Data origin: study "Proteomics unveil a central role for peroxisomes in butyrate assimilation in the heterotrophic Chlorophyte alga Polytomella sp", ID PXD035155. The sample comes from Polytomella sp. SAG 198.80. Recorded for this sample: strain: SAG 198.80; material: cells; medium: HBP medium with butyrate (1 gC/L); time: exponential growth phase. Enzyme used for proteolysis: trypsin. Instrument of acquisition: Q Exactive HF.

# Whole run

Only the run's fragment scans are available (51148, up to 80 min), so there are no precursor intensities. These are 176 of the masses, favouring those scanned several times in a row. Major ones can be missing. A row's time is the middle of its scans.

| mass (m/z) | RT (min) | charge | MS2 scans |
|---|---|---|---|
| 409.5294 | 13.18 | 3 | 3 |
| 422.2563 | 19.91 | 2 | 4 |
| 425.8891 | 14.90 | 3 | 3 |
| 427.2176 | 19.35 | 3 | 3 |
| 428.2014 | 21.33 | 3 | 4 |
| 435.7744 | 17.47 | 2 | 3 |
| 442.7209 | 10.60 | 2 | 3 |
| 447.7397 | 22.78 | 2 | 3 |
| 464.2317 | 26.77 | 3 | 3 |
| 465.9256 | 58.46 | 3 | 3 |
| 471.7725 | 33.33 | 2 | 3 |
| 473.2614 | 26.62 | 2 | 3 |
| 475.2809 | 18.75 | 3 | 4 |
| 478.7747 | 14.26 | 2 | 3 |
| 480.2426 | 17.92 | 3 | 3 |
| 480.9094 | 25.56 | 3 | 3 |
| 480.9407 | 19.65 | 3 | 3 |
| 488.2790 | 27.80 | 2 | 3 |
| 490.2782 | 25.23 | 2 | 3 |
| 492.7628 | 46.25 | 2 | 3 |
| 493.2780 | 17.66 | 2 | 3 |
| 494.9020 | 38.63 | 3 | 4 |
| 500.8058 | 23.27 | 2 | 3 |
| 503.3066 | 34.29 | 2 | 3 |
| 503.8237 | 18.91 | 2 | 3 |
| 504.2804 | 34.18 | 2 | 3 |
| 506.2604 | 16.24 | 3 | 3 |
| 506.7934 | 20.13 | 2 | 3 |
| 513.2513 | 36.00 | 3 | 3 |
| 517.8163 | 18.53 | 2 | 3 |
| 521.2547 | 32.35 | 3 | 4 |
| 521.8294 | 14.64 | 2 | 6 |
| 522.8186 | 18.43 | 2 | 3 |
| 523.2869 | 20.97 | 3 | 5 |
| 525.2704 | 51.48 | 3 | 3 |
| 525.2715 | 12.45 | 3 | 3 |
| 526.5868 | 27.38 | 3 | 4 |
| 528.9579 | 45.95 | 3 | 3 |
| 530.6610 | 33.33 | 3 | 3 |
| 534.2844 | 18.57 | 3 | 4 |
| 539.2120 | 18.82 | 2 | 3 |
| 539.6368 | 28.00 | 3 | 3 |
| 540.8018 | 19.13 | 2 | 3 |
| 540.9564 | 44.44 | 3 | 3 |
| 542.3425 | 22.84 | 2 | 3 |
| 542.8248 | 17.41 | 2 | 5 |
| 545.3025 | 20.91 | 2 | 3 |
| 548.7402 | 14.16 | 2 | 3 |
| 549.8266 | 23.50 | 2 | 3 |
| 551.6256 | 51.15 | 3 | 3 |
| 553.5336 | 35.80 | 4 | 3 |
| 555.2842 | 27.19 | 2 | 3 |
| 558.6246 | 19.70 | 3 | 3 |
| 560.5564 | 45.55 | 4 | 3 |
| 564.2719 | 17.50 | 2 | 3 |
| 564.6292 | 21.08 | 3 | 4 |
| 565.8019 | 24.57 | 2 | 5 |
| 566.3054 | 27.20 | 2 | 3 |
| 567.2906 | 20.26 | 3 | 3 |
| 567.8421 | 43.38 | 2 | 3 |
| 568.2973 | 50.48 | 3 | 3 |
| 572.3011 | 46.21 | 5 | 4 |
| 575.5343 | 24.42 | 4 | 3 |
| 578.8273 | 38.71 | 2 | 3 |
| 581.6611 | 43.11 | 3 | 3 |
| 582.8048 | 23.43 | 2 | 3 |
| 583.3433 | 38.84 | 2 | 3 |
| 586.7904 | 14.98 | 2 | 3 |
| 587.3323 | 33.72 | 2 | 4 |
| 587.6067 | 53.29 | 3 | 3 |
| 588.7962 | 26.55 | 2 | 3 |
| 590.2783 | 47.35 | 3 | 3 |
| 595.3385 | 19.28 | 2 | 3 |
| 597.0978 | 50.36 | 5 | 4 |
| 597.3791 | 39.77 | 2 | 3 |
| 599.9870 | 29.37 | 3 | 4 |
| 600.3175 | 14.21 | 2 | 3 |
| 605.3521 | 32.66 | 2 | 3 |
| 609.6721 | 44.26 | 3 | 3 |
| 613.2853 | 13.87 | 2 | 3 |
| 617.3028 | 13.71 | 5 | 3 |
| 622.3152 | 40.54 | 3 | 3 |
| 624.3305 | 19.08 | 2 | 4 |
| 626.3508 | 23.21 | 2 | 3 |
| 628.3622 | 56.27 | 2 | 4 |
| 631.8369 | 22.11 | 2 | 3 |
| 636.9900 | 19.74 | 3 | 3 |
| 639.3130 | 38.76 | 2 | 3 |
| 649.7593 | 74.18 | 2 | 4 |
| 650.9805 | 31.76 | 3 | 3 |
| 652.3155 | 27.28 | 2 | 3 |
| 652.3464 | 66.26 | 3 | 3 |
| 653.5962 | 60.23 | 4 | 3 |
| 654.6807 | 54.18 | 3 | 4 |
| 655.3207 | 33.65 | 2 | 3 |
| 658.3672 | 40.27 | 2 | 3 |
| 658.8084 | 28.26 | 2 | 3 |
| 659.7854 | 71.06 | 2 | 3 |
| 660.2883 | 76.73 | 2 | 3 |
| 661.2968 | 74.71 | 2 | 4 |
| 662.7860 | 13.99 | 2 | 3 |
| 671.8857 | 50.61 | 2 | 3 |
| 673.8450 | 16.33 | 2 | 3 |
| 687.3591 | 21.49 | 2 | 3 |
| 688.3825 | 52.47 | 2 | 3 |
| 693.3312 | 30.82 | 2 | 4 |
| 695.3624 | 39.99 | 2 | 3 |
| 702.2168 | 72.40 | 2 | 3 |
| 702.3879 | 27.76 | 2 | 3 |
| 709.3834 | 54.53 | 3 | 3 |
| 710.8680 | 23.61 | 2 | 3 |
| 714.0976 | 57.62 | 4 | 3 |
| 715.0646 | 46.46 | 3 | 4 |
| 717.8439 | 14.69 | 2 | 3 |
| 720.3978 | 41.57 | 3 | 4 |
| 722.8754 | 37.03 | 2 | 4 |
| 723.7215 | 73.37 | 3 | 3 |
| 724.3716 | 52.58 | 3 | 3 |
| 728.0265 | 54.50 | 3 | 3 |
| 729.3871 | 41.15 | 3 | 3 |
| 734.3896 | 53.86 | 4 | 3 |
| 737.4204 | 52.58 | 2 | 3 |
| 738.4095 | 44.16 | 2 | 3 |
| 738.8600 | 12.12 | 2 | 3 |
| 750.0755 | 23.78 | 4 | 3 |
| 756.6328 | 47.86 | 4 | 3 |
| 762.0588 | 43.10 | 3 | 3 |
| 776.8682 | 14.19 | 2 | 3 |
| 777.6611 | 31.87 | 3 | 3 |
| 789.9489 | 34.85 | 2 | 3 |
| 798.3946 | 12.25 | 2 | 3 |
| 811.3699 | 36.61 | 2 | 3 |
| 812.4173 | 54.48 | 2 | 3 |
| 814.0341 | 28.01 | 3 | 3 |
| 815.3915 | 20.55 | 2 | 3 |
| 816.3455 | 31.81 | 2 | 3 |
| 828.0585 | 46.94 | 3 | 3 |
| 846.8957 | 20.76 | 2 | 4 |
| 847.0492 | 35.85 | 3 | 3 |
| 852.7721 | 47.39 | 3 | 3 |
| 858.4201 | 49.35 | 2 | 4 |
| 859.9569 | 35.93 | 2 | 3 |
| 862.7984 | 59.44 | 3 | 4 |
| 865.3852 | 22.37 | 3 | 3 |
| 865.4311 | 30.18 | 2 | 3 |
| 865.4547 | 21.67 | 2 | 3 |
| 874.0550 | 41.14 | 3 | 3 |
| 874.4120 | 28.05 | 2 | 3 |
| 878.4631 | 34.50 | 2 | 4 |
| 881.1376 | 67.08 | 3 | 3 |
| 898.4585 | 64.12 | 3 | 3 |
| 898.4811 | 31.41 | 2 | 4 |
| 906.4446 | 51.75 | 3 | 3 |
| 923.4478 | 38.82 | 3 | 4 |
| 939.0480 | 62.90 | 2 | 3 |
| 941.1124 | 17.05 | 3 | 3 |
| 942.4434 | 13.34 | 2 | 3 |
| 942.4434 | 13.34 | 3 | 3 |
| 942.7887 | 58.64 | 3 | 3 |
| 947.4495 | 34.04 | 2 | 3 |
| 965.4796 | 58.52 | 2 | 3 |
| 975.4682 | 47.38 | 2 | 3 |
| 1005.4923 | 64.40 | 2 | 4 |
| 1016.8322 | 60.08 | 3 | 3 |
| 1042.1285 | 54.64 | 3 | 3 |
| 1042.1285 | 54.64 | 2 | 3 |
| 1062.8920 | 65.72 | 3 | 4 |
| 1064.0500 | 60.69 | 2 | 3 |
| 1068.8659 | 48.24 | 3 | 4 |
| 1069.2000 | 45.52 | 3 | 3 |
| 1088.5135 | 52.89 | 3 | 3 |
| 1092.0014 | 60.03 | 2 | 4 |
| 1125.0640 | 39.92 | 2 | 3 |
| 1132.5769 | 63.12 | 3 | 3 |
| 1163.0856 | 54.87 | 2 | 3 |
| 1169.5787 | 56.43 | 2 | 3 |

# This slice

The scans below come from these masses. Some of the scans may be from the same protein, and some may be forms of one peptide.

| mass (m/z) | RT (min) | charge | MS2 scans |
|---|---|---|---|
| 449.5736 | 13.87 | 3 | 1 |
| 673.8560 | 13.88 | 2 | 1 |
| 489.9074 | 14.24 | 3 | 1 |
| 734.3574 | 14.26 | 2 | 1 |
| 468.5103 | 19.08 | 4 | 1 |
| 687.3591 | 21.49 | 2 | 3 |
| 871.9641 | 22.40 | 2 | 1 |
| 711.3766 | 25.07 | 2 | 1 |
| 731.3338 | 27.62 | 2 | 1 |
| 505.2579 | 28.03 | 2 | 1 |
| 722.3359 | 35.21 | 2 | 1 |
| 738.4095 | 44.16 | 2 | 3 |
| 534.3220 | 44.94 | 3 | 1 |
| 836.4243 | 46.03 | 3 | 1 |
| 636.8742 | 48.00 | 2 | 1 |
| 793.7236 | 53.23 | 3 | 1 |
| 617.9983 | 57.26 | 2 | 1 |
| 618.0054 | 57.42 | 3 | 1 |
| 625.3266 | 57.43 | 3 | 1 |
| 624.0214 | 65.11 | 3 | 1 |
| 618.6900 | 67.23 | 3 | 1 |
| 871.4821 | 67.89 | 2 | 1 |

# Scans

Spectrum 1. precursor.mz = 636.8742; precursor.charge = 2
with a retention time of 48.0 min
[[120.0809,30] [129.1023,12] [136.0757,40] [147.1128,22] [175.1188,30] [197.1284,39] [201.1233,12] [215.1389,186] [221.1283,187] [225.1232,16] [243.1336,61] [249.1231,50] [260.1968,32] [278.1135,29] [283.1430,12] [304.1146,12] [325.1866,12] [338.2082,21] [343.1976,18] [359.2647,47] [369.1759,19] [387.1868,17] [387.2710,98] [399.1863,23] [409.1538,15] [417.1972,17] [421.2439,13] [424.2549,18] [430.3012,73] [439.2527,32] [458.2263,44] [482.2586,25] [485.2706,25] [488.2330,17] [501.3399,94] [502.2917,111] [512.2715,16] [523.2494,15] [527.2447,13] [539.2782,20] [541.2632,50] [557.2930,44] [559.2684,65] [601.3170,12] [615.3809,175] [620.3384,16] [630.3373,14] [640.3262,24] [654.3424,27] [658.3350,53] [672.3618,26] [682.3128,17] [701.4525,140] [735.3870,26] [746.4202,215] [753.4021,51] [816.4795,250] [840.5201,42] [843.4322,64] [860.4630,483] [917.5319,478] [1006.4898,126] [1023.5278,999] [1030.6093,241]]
Labelled peaks: 147.1128 y1, 260.1968 y2, 359.2647 y3, 430.3012 y4, 501.3399 y5, 701.4525 y7, 816.4795 y8, 917.5319 y9, 1030.6093 y10, 243.1336 b2, 129.1023 y1-H2O, 225.1232 b2-H2O, 338.2082 b3-H2O, 439.2527 b4-H2O, 215.1389 a2, 304.1146 int(TDS), 343.1976 int(SIAA), 387.1868 int(DSIA), 417.1972 int(LTDS)
Ranked matches: {"EILTDSIAAVLK": "99%"}
Source protein: Ribosomal protein (PPAR00522_LOCUS2490, A0A7S0ULK5, Polytomella parva)

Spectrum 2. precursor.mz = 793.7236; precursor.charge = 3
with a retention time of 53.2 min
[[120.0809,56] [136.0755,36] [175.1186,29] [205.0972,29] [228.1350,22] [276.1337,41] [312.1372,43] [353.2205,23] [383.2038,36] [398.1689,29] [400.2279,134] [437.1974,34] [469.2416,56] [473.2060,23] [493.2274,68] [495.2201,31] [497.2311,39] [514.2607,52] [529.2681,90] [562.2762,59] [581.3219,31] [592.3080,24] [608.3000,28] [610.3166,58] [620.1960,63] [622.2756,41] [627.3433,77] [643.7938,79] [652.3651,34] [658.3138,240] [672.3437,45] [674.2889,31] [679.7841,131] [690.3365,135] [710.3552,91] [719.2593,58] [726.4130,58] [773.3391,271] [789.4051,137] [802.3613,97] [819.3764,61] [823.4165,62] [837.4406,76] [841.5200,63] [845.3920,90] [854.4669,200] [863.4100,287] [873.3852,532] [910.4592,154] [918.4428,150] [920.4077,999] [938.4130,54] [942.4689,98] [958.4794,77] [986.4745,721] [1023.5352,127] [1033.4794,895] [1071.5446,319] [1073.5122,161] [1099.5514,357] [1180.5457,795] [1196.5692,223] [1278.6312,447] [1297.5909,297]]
Labelled peaks: 175.1186 y1, 400.2279 y3, 529.2681 y4, 658.3138 y5, 773.3391 y6, 920.4077 y7, 1033.4794 y8, 1196.5692 y9, 1297.5909 y10, 514.2607 b6, 627.3433 b7, 726.4130 b8, 854.4669 b9, 383.2038 y3-NH3, 398.1689 b5-NH3, 497.2311 b6-NH3, 610.3166 b7-NH3, 837.4406 b9-NH3, 120.0809 immonium F, 136.0755 immonium Y
Ranked matches: {"VGGSNVLVQPMTYIFDEEPQR": "99%"}
Source protein: ATP phosphoribosyltransferase (PPAR00522_LOCUS22255, A0A7S0VXH2, Polytomella parva)

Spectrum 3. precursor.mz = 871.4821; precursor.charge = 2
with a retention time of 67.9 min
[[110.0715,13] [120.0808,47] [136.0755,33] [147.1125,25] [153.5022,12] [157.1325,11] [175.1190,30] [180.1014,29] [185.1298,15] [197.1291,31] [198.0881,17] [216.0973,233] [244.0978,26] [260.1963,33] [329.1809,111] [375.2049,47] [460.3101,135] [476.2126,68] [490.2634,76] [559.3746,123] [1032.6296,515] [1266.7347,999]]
Labelled peaks: 147.1125 y1, 260.1963 y2, 460.3101 y4, 559.3746 y5, 1032.6296 y9, 1266.7347 y11, 216.0973 b2, 329.1809 b3, 476.2126 b4, 198.0881 b2-H2O, 120.0808 immonium F, 136.0755 immonium Y
Ranked matches: {"TNIM[Oxidation]YAVNFLVSLLK": "99%"}
Source protein: Ribosomal protein (PPAR00522_LOCUS2490, A0A7S0ULK5, Polytomella parva)

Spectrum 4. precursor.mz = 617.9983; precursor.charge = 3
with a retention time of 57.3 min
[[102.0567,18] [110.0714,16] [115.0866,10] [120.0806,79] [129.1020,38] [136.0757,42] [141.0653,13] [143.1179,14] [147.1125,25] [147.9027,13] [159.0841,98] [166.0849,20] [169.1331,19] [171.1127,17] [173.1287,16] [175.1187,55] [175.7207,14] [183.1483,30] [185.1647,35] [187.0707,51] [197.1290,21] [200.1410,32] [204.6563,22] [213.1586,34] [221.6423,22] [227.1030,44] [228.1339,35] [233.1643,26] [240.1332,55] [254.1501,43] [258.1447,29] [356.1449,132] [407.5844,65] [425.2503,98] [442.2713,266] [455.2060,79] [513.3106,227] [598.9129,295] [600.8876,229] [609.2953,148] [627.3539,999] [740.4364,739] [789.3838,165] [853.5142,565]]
Labelled peaks: 175.1187 y1, 442.2713 y4, 221.6423 y4++, 513.3106 y5, 627.3539 y6, 740.4364 y7, 853.5142 y8, 187.0707 b2, 425.2503 y4-NH3, 143.1179 int(VA-CO), 171.1127 int(VA), 227.1030 int(PE), 228.1339 int(LN), 240.1332 int(VAS-H2O), 258.1447 int(VAS), 356.1449 int(PEE)
Ranked matches: {"GESPEEVASILLNAPGLR": "90%"}
Source protein: ATP phosphoribosyltransferase (PPAR00522_LOCUS22255, A0A7S0VXH2, Polytomella parva)

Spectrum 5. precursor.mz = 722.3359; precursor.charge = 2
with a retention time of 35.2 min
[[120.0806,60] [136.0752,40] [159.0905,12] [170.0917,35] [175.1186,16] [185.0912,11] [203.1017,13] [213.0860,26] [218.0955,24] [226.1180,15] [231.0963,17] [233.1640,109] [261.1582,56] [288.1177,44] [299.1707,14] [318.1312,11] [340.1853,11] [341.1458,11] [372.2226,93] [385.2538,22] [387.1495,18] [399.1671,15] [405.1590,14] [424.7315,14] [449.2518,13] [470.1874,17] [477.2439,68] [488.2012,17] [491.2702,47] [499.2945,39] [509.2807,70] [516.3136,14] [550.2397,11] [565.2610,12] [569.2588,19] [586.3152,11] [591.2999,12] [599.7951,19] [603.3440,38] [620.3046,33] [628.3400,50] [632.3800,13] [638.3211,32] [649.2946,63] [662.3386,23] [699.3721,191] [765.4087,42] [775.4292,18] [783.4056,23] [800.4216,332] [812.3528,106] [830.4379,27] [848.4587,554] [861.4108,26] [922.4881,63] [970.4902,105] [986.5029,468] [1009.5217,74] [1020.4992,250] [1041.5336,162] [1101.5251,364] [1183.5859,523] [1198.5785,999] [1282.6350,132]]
Labelled peaks: 175.1186 y1, 385.2538 y3, 499.2945 y4, 628.3400 y5, 699.3721 y6, 800.4216 y7, 986.5029 y8, 1101.5251 y9, 1198.5785 y10, 599.7951 y10++, 783.4056 y7-NH3, 218.0955 a2, 185.0912 int(PD-CO), 213.0860 int(PD), 341.1458 int(ENP), 399.1671 int(PDW), 159.0905 immonium W
Ranked matches: {"NMPDWTAENPLR": "99%"}
Source protein: ATP phosphoribosyltransferase (PPAR00522_LOCUS22255, A0A7S0VXH2, Polytomella parva)

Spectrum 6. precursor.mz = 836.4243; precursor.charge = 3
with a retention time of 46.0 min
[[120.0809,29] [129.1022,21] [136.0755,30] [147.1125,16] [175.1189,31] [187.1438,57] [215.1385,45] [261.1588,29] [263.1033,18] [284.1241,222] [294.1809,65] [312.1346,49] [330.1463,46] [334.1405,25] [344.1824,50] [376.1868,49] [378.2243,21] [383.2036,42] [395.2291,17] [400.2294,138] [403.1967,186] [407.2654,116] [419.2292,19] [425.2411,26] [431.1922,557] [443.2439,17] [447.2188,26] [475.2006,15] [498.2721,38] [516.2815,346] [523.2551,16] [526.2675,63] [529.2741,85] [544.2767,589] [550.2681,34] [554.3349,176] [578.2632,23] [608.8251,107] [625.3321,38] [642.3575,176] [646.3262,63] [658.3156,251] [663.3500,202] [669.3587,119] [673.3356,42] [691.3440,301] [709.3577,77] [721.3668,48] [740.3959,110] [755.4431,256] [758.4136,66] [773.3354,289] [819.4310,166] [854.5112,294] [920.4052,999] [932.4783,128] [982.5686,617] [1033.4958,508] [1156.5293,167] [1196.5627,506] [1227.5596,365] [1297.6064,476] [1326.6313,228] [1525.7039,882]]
Against scan 2, this peptide measures about 128.10 Da heavier. Shared peaks include that scan's y3, y4, y5, y6, y7, y8, y9 and y10. Moved by the same mass: that scan's b6 to 642.3575 (b7 here), b7 to 755.4431 (b8 here), b8 to 854.5112 (b9 here), b9 to 982.5686 (b10 here).
Labelled peaks: 175.1189 y1, 400.2294 y3, 529.2741 y4, 658.3156 y5, 773.3354 y6, 920.4052 y7, 1033.4958 y8, 1196.5627 y9, 1297.6064 y10, 1525.7039 y12, 642.3575 b7, 755.4431 b8, 378.2243 b8++, 854.5112 b9, 982.5686 b10, 383.2036 y3-NH3, 526.2675 b6-NH3, 625.3321 b7-NH3, 261.1588 int(IF), 263.1033 int(FD), 330.1463 int(PMT), 376.1868 int(IFD), 120.0809 immonium F, 136.0755 immonium Y
Ranked matches: {"KVGGSNVLVQPMTYIFDEEPQR": "99%"}
Source protein: ATP phosphoribosyltransferase (PPAR00522_LOCUS22255, A0A7S0VXH2, Polytomella parva)

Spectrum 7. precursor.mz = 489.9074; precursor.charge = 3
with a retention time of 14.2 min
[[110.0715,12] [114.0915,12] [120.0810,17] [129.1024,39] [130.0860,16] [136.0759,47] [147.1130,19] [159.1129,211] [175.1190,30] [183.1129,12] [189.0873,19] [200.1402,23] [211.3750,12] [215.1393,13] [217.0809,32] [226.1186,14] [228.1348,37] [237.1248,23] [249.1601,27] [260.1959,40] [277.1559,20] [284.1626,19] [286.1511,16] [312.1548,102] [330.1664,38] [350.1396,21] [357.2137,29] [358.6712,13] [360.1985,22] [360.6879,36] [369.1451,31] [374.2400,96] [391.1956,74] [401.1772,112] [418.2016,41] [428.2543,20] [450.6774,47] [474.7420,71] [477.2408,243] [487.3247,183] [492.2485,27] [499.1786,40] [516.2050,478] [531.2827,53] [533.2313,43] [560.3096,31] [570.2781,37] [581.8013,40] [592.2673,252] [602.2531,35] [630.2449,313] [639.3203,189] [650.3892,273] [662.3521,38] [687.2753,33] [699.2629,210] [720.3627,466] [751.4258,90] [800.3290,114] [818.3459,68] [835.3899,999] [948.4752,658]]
Labelled peaks: 147.1130 y1, 260.1959 y2, 374.2400 y3, 487.3247 y4, 650.3892 y5, 751.4258 y6, 286.1511 b2, 401.1772 b3, 516.2050 b4, 630.2449 b5, 129.1024 y1-H2O, 130.0860 y1-NH3, 357.2137 y3-NH3, 499.1786 b4-NH3, 699.2629 b6-H2O, 350.1396 b6-H2O++, 602.2531 a5, 391.1956 int(YIN), 492.2485 int(TYIN), 136.0759 immonium Y
Ranked matches: {"REDDNSTYINIK": "99%"}
Source protein: ATP phosphoribosyltransferase (PPAR00522_LOCUS22255, A0A7S0VXH2, Polytomella parva)
Another precursor seems to contribute: SVDTLLDKDSNTR, 3+, precursor 488.58. Ions: 175.1190 y1, 477.2408 y4, 592.2673 y5, 720.3627 y6, 835.3899 y7, 948.4752 y8

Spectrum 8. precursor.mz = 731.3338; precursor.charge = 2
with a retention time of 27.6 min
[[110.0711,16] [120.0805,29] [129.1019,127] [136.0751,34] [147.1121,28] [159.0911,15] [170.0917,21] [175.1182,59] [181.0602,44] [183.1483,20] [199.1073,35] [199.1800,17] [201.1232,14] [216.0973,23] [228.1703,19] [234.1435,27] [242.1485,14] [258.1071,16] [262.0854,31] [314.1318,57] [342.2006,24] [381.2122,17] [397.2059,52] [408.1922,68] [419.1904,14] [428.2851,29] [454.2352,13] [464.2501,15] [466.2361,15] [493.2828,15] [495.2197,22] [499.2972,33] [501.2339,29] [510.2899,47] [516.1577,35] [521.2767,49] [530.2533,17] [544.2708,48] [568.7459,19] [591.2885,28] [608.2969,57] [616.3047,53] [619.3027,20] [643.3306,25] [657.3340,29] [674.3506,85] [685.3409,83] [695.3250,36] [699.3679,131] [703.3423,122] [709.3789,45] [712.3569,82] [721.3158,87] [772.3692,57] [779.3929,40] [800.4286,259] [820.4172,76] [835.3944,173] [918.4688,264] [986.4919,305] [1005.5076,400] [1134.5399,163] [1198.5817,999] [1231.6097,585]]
Labelled peaks: 175.1182 y1, 499.2972 y4, 699.3679 y6, 800.4286 y7, 986.4919 y8, 1198.5817 y10, 262.0854 b2, 591.2885 y10-NH3++, 721.3158 precursor-H2O++, 159.0911 immonium W
Ranked matches: {"NM[Oxidation]PDWTAENPLR as its M+2 isotope": "95%"}
Source protein: ATP phosphoribosyltransferase (PPAR00522_LOCUS22255, A0A7S0VXH2, Polytomella parva)

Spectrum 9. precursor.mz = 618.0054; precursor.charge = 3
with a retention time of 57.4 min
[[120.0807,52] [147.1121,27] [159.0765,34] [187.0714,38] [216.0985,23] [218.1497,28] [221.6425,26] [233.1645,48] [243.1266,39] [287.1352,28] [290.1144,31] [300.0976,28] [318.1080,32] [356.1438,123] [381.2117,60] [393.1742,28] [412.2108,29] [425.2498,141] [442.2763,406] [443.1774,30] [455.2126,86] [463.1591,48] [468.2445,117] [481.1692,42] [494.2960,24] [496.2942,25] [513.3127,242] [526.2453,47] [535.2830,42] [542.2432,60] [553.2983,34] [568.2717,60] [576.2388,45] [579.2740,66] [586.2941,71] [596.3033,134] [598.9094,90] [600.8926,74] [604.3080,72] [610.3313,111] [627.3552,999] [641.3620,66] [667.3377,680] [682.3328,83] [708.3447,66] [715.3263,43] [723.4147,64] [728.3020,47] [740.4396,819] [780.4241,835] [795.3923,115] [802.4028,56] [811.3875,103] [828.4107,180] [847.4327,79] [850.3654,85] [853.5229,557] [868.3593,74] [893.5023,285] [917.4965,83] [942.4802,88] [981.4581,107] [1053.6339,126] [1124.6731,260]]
The same precursor as scan 4 and at about the same time. Recurring here: that scan's b2, y4, y4++, y5, y6, y7 and y8.
Labelled peaks: 442.2763 y4, 221.6425 y4++, 513.3127 y5, 627.3552 y6, 740.4396 y7, 853.5229 y8, 1053.6339 y10, 1124.6731 y11, 187.0714 b2, 728.3020 b7, 425.2498 y4-NH3, 610.3313 y6-NH3, 723.4147 y7-NH3, 868.3593 b9-H2O, 981.4581 b10-H2O, 159.0765 a2, 356.1438 int(PEE), 443.1774 int(ESPE), 455.2126 int(PEEV), 526.2453 int(PEEVA)
Ranked matches: {"GESPEEVASILLNAPGLR": "90%"}
Source protein: ATP phosphoribosyltransferase (PPAR00522_LOCUS22255, A0A7S0VXH2, Polytomella parva)

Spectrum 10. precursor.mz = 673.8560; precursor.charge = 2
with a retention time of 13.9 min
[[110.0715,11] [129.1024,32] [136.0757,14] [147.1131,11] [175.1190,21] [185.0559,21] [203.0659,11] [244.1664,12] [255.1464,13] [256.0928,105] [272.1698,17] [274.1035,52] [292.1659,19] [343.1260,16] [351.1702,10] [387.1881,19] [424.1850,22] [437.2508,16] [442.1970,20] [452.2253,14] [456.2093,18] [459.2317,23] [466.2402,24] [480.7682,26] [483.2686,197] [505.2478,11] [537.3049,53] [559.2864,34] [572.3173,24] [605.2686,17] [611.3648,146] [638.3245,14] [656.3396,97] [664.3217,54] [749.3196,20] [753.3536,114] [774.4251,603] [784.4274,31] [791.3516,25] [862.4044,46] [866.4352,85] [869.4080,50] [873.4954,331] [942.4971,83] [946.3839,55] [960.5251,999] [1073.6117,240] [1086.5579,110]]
Labelled peaks: 175.1190 y1, 272.1698 y2, 483.2686 y4, 611.3648 y5, 774.4251 y6, 873.4954 y7, 437.2508 y7++, 960.5251 y8, 480.7682 y8++, 1073.6117 y9, 537.3049 y9++, 203.0659 b2, 274.1035 b3, 387.1881 b4, 255.1464 y2-NH3, 466.2402 y4-NH3, 185.0559 b2-H2O, 256.0928 b3-H2O, 456.2093 b5-H2O, 292.1659 int(YK), 136.0757 immonium Y
Ranked matches: {"DSALSVYKPNPR": "99%"}
Source protein: ATP phosphoribosyltransferase (PPAR00522_LOCUS22255, A0A7S0VXH2, Polytomella parva)

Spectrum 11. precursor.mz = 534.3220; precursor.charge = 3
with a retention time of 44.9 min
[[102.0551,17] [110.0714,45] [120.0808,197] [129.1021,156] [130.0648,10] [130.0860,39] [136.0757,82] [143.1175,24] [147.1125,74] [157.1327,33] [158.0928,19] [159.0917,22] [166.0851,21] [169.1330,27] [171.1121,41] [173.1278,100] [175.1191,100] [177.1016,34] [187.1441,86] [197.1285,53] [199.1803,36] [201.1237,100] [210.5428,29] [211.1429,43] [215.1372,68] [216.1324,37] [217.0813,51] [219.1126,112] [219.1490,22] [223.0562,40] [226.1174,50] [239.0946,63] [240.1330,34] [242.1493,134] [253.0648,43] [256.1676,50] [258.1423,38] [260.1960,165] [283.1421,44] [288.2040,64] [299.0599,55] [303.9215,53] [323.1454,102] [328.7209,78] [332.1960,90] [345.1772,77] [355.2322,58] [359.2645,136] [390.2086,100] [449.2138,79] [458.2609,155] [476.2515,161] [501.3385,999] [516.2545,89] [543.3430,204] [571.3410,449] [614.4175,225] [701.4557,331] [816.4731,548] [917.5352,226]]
Relative to scan 1, the neutral mass is about 328.21 Da heavier. Shared peaks include that scan's y1, y2, y3, y5, y7, y8 and y9. Moved by the same mass: that scan's b2 to 571.3410 (b5 here).
Labelled peaks: 147.1125 y1, 260.1960 y2, 359.2645 y3, 501.3385 y5, 614.4175 y6, 701.4557 y7, 816.4731 y8, 917.5352 y9, 201.1237 b2, 458.2609 b4, 571.3410 b5, 129.1021 y1-H2O, 130.0860 y1-NH3, 173.1278 a2, 143.1175 int(AV-CO), 171.1121 int(AV), 187.1441 int(LT-CO), 197.1285 int(LT-H2O), 215.1372 int(LT), 216.1324 int(SK), 217.0813 int(TD), 240.1330 int(KE-H2O), 242.1493 int(AAV), 256.1676 int(IAA), 258.1423 int(KE), 345.1772 int(SKE), 355.2322 int(IAAV), 102.0551 immonium E
Ranked matches: {"ISKEILTDSIAAVLK": "99%"}
Source protein: Ribosomal protein (PPAR00522_LOCUS2490, A0A7S0ULK5, Polytomella parva)

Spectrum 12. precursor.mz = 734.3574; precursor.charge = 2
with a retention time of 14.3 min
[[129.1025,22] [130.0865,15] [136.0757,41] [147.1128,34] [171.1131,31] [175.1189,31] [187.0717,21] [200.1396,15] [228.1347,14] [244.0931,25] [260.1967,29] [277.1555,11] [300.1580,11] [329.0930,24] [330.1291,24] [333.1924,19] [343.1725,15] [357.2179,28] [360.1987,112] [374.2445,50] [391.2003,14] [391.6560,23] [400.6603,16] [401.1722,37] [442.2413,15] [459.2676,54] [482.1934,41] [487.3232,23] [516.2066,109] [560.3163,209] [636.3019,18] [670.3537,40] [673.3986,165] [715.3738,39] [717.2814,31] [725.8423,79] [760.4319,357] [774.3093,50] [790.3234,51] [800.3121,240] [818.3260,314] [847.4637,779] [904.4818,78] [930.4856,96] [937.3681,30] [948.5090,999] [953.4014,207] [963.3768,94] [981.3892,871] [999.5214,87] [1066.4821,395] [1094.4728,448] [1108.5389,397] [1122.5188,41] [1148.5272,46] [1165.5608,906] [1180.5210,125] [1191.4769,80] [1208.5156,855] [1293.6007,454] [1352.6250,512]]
Same neutral mass as scan 7, at another charge and at about the same time. The peaks in common include that scan's b4, y1, y2 and y4.
Labelled peaks: 147.1128 y1, 260.1967 y2, 487.3232 y4, 516.2066 b4, 717.2814 b6, 818.3260 b7, 981.3892 b8, 1094.4728 b9, 1208.5156 b10, 129.1025 y1-H2O, 130.0865 y1-NH3, 1293.6007 y11-H2O, 800.3121 b7-H2O, 400.6603 b7-H2O++, 963.3768 b8-H2O, 482.1934 b8-H2O++, 1066.4821 a9, 1180.5210 a10, 725.8423 precursor-NH3++, 391.2003 int(YIN), 136.0757 immonium Y
Ranked matches: {"REDDNSTYINIK": "99%"}
Source protein: ATP phosphoribosyltransferase (PPAR00522_LOCUS22255, A0A7S0VXH2, Polytomella parva)

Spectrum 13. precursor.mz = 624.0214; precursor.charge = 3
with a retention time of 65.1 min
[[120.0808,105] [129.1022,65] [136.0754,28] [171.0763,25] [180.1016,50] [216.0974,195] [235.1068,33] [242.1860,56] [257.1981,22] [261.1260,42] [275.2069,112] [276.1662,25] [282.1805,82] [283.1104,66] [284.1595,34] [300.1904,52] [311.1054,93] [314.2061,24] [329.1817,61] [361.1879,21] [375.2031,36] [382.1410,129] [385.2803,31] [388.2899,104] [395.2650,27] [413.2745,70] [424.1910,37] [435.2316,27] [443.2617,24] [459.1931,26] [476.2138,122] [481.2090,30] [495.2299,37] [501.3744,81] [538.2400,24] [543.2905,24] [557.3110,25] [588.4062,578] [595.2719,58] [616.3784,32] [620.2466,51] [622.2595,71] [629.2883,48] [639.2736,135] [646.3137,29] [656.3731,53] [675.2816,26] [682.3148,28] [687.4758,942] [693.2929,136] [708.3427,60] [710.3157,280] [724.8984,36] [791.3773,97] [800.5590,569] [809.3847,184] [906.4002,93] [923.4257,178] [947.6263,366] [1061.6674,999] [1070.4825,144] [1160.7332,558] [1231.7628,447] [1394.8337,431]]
Against scan 3, this peptide measures about 128.09 Da heavier. Recurring here: that scan's b2, b3 and b4. Shifted by that mass: that scan's y1 to 275.2069 (y2 here), y2 to 388.2899 (y3 here), y4 to 588.4062 (y5 here), y5 to 687.4758 (y6 here), y9 to 1160.7332 (y10 here).
Labelled peaks: 275.2069 y2, 388.2899 y3, 501.3744 y4, 588.4062 y5, 687.4758 y6, 800.5590 y7, 947.6263 y8, 1061.6674 y9, 1160.7332 y10, 1231.7628 y11, 1394.8337 y12, 216.0974 b2, 329.1817 b3, 476.2138 b4, 639.2736 b5, 710.3157 b6, 809.3847 b7, 923.4257 b8, 129.1022 y1-H2O, 257.1981 y2-H2O, 459.1931 b4-NH3, 646.3137 b6-CH4SO, 693.2929 b6-NH3, 791.3773 b7-H2O, 906.4002 b8-NH3, 235.1068 int(YA), 242.1860 int(LK), 261.1260 int(IM[Oxidation]), 282.1805 int(LVS-H2O), 283.1104 int(M[Oxidation]Y-CO), 300.1904 int(LVS), 311.1054 int(M[Oxidation]Y), 314.2061 int(SLL), 361.1879 int(VNF), 375.2031 int(NFL), 382.1410 int(M[Oxidation]YA), 413.2745 int(LVSL), 424.1910 int(IM[Oxidation]Y), 481.2090 int(M[Oxidation]YAV), 120.0808 immonium F, 136.0754 immonium Y
Ranked matches: {"TNIM[Oxidation]YAVNFLVSLLKK": "99%"}
Source protein: Ribosomal protein (PPAR00522_LOCUS2490, A0A7S0ULK5, Polytomella parva)

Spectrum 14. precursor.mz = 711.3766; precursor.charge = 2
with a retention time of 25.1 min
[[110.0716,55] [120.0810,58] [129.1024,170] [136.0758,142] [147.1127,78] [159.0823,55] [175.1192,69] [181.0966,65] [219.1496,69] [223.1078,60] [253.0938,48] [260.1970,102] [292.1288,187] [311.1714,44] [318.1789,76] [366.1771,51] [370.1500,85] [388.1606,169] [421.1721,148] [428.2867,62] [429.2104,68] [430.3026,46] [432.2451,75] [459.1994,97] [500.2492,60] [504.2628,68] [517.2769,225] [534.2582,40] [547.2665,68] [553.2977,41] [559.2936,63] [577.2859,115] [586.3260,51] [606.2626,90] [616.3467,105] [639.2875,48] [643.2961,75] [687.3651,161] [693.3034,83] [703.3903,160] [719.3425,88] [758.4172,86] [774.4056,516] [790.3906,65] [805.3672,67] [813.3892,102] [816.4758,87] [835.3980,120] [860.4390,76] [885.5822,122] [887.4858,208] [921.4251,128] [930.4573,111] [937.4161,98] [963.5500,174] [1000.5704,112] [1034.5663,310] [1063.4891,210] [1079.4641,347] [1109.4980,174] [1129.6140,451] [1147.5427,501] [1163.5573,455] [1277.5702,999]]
Labelled peaks: 147.1127 y1, 260.1970 y2, 430.3026 y4, 703.3903 y7, 816.4758 y8, 963.5500 y9, 586.3260 y11++, 388.1606 b3, 459.1994 b4, 606.2626 b5, 719.3425 b6, 790.3906 b7, 1063.4891 b10, 129.1024 y1-H2O, 370.1500 b3-H2O, 223.1078 a2, 110.0716 immonium H, 120.0810 immonium F, 136.0758 immonium Y
Ranked matches: {"SYHAFLASDAVIK": "99%"}
Source protein: Ribosomal protein (PPAR00522_LOCUS2490, A0A7S0ULK5, Polytomella parva)

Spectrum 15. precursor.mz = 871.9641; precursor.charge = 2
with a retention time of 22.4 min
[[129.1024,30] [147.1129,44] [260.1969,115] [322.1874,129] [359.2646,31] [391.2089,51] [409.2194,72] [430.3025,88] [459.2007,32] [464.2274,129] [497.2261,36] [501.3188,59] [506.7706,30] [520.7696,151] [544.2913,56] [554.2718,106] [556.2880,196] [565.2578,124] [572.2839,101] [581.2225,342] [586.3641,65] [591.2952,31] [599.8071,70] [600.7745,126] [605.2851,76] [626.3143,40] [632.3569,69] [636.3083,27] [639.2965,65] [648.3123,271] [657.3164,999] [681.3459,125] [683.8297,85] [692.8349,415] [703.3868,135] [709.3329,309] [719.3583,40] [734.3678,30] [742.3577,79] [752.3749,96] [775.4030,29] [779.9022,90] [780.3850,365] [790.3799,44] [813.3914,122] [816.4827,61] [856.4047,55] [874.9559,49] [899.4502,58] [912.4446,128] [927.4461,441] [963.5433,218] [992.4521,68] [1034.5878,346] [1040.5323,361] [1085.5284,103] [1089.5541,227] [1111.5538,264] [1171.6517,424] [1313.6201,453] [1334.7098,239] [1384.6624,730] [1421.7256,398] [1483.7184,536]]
Relative to scan 14, the neutral mass is about 321.17 Da heavier. Shared peaks include scan 14's y1, y2, y4, y8 and y9. Moved by the same mass: that scan's b4 to 780.3850 (b7 here), b5 to 927.4461 (b8 here), b6 to 1040.5323 (b9 here), b10 to 1384.6624 (b13 here).
Labelled peaks: 147.1129 y1, 260.1969 y2, 359.2646 y3, 430.3025 y4, 632.3569 y6, 816.4827 y8, 963.5433 y9, 1034.5878 y10, 1171.6517 y11, 1334.7098 y12, 779.9022 y14++, 322.1874 b3, 409.2194 b4, 572.2839 b5, 780.3850 b7, 927.4461 b8, 464.2274 b8++, 1040.5323 b9, 520.7696 b9++, 556.2880 b10++, 599.8071 b11++, 1313.6201 b12, 657.3164 b12++, 1384.6624 b13, 692.8349 b13++, 1483.7184 b14, 129.1024 y1-H2O, 391.2089 b4-H2O, 554.2718 b5-H2O, 648.3123 b12-H2O++, 683.8297 b13-H2O++, 544.2913 a5, 899.4502 a8, 459.2007 int(AHSY)
Ranked matches: {"LAHSYHAFLASDAVIK": "99%"}
Source protein: Ribosomal protein (PPAR00522_LOCUS2490, A0A7S0ULK5, Polytomella parva)

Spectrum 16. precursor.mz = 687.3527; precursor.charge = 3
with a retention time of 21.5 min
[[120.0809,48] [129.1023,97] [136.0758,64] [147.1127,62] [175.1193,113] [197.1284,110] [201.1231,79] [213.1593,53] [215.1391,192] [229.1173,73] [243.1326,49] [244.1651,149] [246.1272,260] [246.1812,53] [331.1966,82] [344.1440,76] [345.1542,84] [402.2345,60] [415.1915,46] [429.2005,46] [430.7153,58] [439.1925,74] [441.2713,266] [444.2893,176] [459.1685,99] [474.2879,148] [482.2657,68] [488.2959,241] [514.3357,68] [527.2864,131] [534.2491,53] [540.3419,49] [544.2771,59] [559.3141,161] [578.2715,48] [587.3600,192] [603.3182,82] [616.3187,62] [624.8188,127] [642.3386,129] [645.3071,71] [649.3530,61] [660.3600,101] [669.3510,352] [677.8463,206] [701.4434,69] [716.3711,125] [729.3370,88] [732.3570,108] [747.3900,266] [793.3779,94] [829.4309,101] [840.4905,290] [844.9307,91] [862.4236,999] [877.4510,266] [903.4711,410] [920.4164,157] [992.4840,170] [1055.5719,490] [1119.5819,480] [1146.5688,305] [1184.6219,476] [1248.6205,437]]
Labelled peaks: 147.1127 y1, 488.2959 y4, 587.3600 y5, 1119.5819 y10, 1248.6205 y11, 624.8188 y11++, 844.9307 y16++, 243.1326 b2, 429.2005 b4, 129.1023 y1-H2O, 616.3187 y11-NH3++, 215.1391 a2
Ranked matches: {"EIEGGNVLESQGM[Oxidation]LVANRK": "90%"}
Source protein: ATP phosphoribosyltransferase (PPAR00522_LOCUS22255, A0A7S0VXH2, Polytomella parva)

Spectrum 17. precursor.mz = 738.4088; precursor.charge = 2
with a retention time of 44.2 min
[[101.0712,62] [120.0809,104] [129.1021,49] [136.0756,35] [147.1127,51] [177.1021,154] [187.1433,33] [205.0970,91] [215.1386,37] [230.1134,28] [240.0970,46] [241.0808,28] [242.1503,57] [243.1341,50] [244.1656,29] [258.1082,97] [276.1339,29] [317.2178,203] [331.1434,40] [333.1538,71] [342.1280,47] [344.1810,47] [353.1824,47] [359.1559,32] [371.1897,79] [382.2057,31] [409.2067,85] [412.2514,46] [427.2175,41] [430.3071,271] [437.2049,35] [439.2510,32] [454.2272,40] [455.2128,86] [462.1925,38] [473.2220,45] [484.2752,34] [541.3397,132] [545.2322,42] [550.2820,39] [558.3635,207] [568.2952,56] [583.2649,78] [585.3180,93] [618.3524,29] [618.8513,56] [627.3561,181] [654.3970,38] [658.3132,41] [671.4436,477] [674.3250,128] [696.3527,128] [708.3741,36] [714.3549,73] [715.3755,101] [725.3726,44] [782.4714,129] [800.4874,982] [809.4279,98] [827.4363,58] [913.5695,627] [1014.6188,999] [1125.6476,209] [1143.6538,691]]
Labelled peaks: 147.1127 y1, 317.2178 y3, 558.3635 y5, 671.4436 y6, 800.4874 y7, 913.5695 y8, 1014.6188 y9, 1143.6538 y10, 205.0970 b2, 333.1538 b3, 129.1021 y1-H2O, 782.4714 y7-H2O, 1125.6476 y10-H2O, 627.3561 y11-H2O++, 545.2322 b5-H2O, 658.3132 b6-H2O, 177.1021 a2, 187.1433 int(TI-CO), 215.1386 int(TI), 230.1134 int(QE-CO), 240.0970 int(QE-H2O), 242.1503 int(LQ), 243.1341 int(IE), 258.1082 int(QE), 276.1339 int(FQ), 344.1810 int(ETI), 353.1824 int(ELQ-H2O), 359.1559 int(QET), 371.1897 int(ELQ), 412.2514 int(LQIG), 473.2220 int(ETIE), 484.2752 int(IELQ), 101.0712 immonium Q, 120.0809 immonium F
Ranked matches: {"GFQETIELQIGLK": "99%"}
Source protein: Ribosomal protein (PPAR00522_LOCUS2490, A0A7S0ULK5, Polytomella parva)

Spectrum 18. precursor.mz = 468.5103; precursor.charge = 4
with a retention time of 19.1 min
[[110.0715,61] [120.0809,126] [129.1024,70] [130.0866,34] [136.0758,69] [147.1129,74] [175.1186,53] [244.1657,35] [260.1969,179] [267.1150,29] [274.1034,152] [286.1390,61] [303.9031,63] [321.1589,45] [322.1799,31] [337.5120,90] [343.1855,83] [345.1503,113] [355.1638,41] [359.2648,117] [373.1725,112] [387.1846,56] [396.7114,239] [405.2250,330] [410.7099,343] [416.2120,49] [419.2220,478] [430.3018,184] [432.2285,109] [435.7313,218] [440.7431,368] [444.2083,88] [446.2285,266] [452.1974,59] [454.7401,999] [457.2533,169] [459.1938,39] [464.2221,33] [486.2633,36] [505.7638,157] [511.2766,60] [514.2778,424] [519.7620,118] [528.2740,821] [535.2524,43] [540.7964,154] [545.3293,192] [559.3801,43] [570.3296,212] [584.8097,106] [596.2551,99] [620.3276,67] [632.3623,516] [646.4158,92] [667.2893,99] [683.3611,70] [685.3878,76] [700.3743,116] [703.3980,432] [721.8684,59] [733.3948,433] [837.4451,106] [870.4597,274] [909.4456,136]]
Compared with scan 15, this peptide measures about 128.10 Da heavier. Recurring here: that scan's y1, y2, y3, y4 and y6. Shifted by that mass, divided by the ion's charge: scan 15's b5 to 700.3743 (b6 here), b8++ to 528.2740 (b9++ here).
Labelled peaks: 147.1129 y1, 260.1969 y2, 359.2648 y3, 430.3018 y4, 545.3293 y5, 632.3623 y6, 703.3980 y7, 700.3743 b6, 419.2220 b7++, 454.7401 b8++, 528.2740 b9++, 129.1024 y1-H2O, 130.0866 y1-NH3, 685.3878 y7-H2O, 410.7099 b7-NH3++, 446.2285 b8-NH3++, 519.7620 b9-NH3++, 274.1034 int(ASD), 286.1390 int(DAV), 373.1725 int(SDAV), 387.1846 int(LASD), 110.0715 immonium H, 120.0809 immonium F, 136.0758 immonium Y
Ranked matches: {"KLAHSYHAFLASDAVIK": "99%"}
Source protein: Ribosomal protein (PPAR00522_LOCUS2490, A0A7S0ULK5, Polytomella parva)

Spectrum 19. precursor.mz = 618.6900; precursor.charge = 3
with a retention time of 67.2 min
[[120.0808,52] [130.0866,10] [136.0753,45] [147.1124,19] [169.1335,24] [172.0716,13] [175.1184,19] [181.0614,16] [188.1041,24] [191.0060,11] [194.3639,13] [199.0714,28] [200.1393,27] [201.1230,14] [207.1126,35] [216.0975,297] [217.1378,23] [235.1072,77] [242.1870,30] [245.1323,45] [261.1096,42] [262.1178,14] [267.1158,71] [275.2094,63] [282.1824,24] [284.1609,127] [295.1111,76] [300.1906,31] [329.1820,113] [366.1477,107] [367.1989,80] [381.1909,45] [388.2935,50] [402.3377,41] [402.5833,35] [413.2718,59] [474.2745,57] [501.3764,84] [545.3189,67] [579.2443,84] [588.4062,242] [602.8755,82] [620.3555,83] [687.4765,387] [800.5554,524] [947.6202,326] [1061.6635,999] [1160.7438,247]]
Compared with scan 13, this peptide measures about 15.99 Da lighter. Recurring here: scan 13's y3, y4, y5, y6, y7, y8, y9 and y10.
Labelled peaks: 147.1124 y1, 275.2094 y2, 388.2935 y3, 501.3764 y4, 588.4062 y5, 687.4765 y6, 800.5554 y7, 947.6202 y8, 1061.6635 y9, 1160.7438 y10, 216.0975 b2, 329.1820 b3, 130.0866 y1-NH3, 199.0714 b2-NH3, 188.1041 a2, 201.1230 int(SL), 207.1126 int(YA-CO), 217.1378 int(IM-CO), 235.1072 int(YA), 242.1870 int(LK), 245.1323 int(IM), 262.1178 int(NF), 267.1158 int(MY-CO), 282.1824 int(LVS-H2O), 295.1111 int(MY), 300.1906 int(LVS), 366.1477 int(MYA), 474.2745 int(VNFL), 120.0808 immonium F, 136.0753 immonium Y
Ranked matches: {"TNIMYAVNFLVSLLKK": "99%"}
Source protein: Ribosomal protein (PPAR00522_LOCUS2490, A0A7S0ULK5, Polytomella parva)

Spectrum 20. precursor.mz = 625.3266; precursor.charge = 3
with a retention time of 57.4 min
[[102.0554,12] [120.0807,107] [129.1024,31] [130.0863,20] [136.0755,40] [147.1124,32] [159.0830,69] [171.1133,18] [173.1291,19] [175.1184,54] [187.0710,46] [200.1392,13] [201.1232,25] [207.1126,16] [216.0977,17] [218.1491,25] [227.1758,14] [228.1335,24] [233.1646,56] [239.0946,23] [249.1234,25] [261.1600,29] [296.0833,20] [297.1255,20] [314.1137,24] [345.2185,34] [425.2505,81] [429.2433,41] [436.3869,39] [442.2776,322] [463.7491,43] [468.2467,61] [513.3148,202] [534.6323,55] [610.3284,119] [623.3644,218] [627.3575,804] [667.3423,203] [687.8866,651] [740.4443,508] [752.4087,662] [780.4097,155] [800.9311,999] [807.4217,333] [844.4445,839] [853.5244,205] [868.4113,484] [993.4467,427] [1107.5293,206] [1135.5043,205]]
Relative to scan 9, this peptide measures about 21.96 Da heavier. Recurring here: that scan's b2, y4, y5, y6, y7 and y8.
Labelled peaks: 175.1184 y1, 345.2185 y3, 442.2776 y4, 513.3148 y5, 627.3575 y6, 740.4443 y7, 853.5244 y8, 687.8866 y13++, 752.4087 y14++, 800.9311 y15++, 844.4445 y16++, 187.0710 b2, 425.2505 y4-NH3, 610.3284 y6-NH3, 171.1133 int(VA), 173.1291 int(SI-CO), 200.1392 int(LN-CO), 201.1232 int(SI), 227.1758 int(IL), 228.1335 int(LN), 102.0554 immonium E
Ranked matches: {"GESPEEVASILLNAPGLR plus a sodium ion in place of a proton (+21.982 Da), site not determined": "90%"}
Source protein: ATP phosphoribosyltransferase (PPAR00522_LOCUS22255, A0A7S0VXH2, Polytomella parva)

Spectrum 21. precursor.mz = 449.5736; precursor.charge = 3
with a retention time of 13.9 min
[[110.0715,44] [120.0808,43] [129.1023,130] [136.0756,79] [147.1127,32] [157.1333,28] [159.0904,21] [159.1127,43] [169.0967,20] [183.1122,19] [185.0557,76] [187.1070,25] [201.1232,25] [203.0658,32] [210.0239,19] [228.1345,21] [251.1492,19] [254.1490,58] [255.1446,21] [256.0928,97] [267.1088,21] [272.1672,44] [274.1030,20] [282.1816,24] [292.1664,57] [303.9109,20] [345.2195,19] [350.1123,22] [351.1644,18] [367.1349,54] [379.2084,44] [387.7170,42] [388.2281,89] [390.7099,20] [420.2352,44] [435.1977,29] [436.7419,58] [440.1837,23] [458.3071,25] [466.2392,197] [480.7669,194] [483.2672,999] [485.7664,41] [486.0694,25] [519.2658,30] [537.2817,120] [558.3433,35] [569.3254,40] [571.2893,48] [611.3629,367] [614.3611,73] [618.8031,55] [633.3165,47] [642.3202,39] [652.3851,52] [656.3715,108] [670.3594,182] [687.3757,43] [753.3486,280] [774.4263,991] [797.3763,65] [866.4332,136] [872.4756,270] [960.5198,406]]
Same neutral mass as scan 10, in a different charge state and at about the same time. The peaks in common include that scan's b2, b3, y4, y5, y6, y8 and y8++.
Labelled peaks: 483.2672 y4, 611.3629 y5, 774.4263 y6, 387.7170 y6++, 960.5198 y8, 480.7669 y8++, 203.0658 b2, 274.1030 b3, 255.1446 y2-NH3, 466.2392 y4-NH3, 185.0557 b2-H2O, 256.0928 b3-H2O, 159.1127 int(SV-CO), 169.0967 int(SV-H2O), 183.1122 int(LS-H2O), 187.1070 int(SV), 201.1232 int(LS), 292.1664 int(YK), 136.0756 immonium Y
Ranked matches: {"DSALSVYKPNPR": "99%"}
Source protein: ATP phosphoribosyltransferase (PPAR00522_LOCUS22255, A0A7S0VXH2, Polytomella parva)

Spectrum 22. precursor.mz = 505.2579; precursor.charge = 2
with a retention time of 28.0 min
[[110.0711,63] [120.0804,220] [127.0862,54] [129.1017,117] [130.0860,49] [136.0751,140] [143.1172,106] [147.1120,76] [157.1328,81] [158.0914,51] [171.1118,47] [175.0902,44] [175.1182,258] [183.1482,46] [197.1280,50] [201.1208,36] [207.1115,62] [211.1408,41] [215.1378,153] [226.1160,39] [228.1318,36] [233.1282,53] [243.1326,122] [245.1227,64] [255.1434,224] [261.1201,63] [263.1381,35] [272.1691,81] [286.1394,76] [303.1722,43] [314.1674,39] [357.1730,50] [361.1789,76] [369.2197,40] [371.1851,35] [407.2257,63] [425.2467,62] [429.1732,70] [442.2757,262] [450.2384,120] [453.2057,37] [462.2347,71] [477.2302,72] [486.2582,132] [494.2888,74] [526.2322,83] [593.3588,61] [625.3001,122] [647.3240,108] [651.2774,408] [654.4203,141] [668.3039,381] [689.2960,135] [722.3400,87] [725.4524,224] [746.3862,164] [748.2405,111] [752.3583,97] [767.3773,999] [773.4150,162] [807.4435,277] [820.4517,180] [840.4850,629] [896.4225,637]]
Labelled peaks: 175.1182 y1, 303.1722 y2, 450.2384 y3, 668.3039 y4, 767.3773 y5, 896.4225 y6, 243.1326 b2, 158.0914 y1-NH3, 651.2774 y4-NH3, 215.1378 a2, 120.0804 immonium F
Ranked matches: {"LEVW[Dioxidation]FQR": "90%"}
Source protein: ATP phosphoribosyltransferase (PPAR00522_LOCUS22255, A0A7S0VXH2, Polytomella parva)

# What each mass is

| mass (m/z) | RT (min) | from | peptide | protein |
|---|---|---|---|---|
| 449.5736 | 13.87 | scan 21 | DSALSVYKPNPR | ATP phosphoribosyltransferase (A0A7S0VXH2) |
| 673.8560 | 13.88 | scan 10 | DSALSVYKPNPR | ATP phosphoribosyltransferase (A0A7S0VXH2) |
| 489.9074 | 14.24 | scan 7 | REDDNSTYINIK | ATP phosphoribosyltransferase (A0A7S0VXH2) |
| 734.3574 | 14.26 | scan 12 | REDDNSTYINIK | ATP phosphoribosyltransferase (A0A7S0VXH2) |
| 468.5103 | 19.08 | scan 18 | KLAHSYHAFLASDAVIK | Ribosomal protein (A0A7S0ULK5) |
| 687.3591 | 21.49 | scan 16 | EIEGGNVLESQGM[Oxidation]LVANRK | ATP phosphoribosyltransferase (A0A7S0VXH2) |
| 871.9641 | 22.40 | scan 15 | LAHSYHAFLASDAVIK | Ribosomal protein (A0A7S0ULK5) |
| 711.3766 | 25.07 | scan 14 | SYHAFLASDAVIK | Ribosomal protein (A0A7S0ULK5) |
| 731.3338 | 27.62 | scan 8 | NM[Oxidation]PDWTAENPLR as its M+2 isotope | ATP phosphoribosyltransferase (A0A7S0VXH2) |
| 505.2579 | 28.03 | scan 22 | LEVW[Dioxidation]FQR | ATP phosphoribosyltransferase (A0A7S0VXH2) |
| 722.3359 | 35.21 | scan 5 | NMPDWTAENPLR | ATP phosphoribosyltransferase (A0A7S0VXH2) |
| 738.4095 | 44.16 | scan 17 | GFQETIELQIGLK | Ribosomal protein (A0A7S0ULK5) |
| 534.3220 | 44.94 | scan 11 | ISKEILTDSIAAVLK | Ribosomal protein (A0A7S0ULK5) |
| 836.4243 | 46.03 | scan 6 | KVGGSNVLVQPMTYIFDEEPQR | ATP phosphoribosyltransferase (A0A7S0VXH2) |
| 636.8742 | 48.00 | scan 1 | EILTDSIAAVLK | Ribosomal protein (A0A7S0ULK5) |
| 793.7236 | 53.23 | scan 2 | VGGSNVLVQPMTYIFDEEPQR | ATP phosphoribosyltransferase (A0A7S0VXH2) |
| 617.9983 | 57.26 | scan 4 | GESPEEVASILLNAPGLR | ATP phosphoribosyltransferase (A0A7S0VXH2) |
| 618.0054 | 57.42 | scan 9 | GESPEEVASILLNAPGLR | ATP phosphoribosyltransferase (A0A7S0VXH2) |
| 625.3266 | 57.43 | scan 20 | GESPEEVASILLNAPGLR with a sodium ion in place of a proton (+21.982 Da); the site is not settled | ATP phosphoribosyltransferase (A0A7S0VXH2) |
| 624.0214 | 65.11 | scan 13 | TNIM[Oxidation]YAVNFLVSLLKK | Ribosomal protein (A0A7S0ULK5) |
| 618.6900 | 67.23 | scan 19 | TNIMYAVNFLVSLLKK | Ribosomal protein (A0A7S0ULK5) |
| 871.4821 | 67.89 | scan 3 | TNIM[Oxidation]YAVNFLVSLLK | Ribosomal protein (A0A7S0ULK5) |

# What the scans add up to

- Scans 1, 3, 11, 13, 14, 15, 17, 18 and 19: 8 peptides of Ribosomal protein (PPAR00522_LOCUS2490, A0A7S0ULK5, Polytomella parva). These scans cover residues 4-18, 26-38, 101-117 and 178-193 of its 214 residues.
- Scans 2, 4, 5, 6, 7, 8, 9, 10, 12, 16, 20, 21 and 22: 8 peptides of ATP phosphoribosyltransferase (PPAR00522_LOCUS22255, A0A7S0VXH2, Polytomella parva). These scans cover residues 37-48, 75-86, 98-104, 172-183, 242-260, 297-314 and 369-390 of its 408 residues.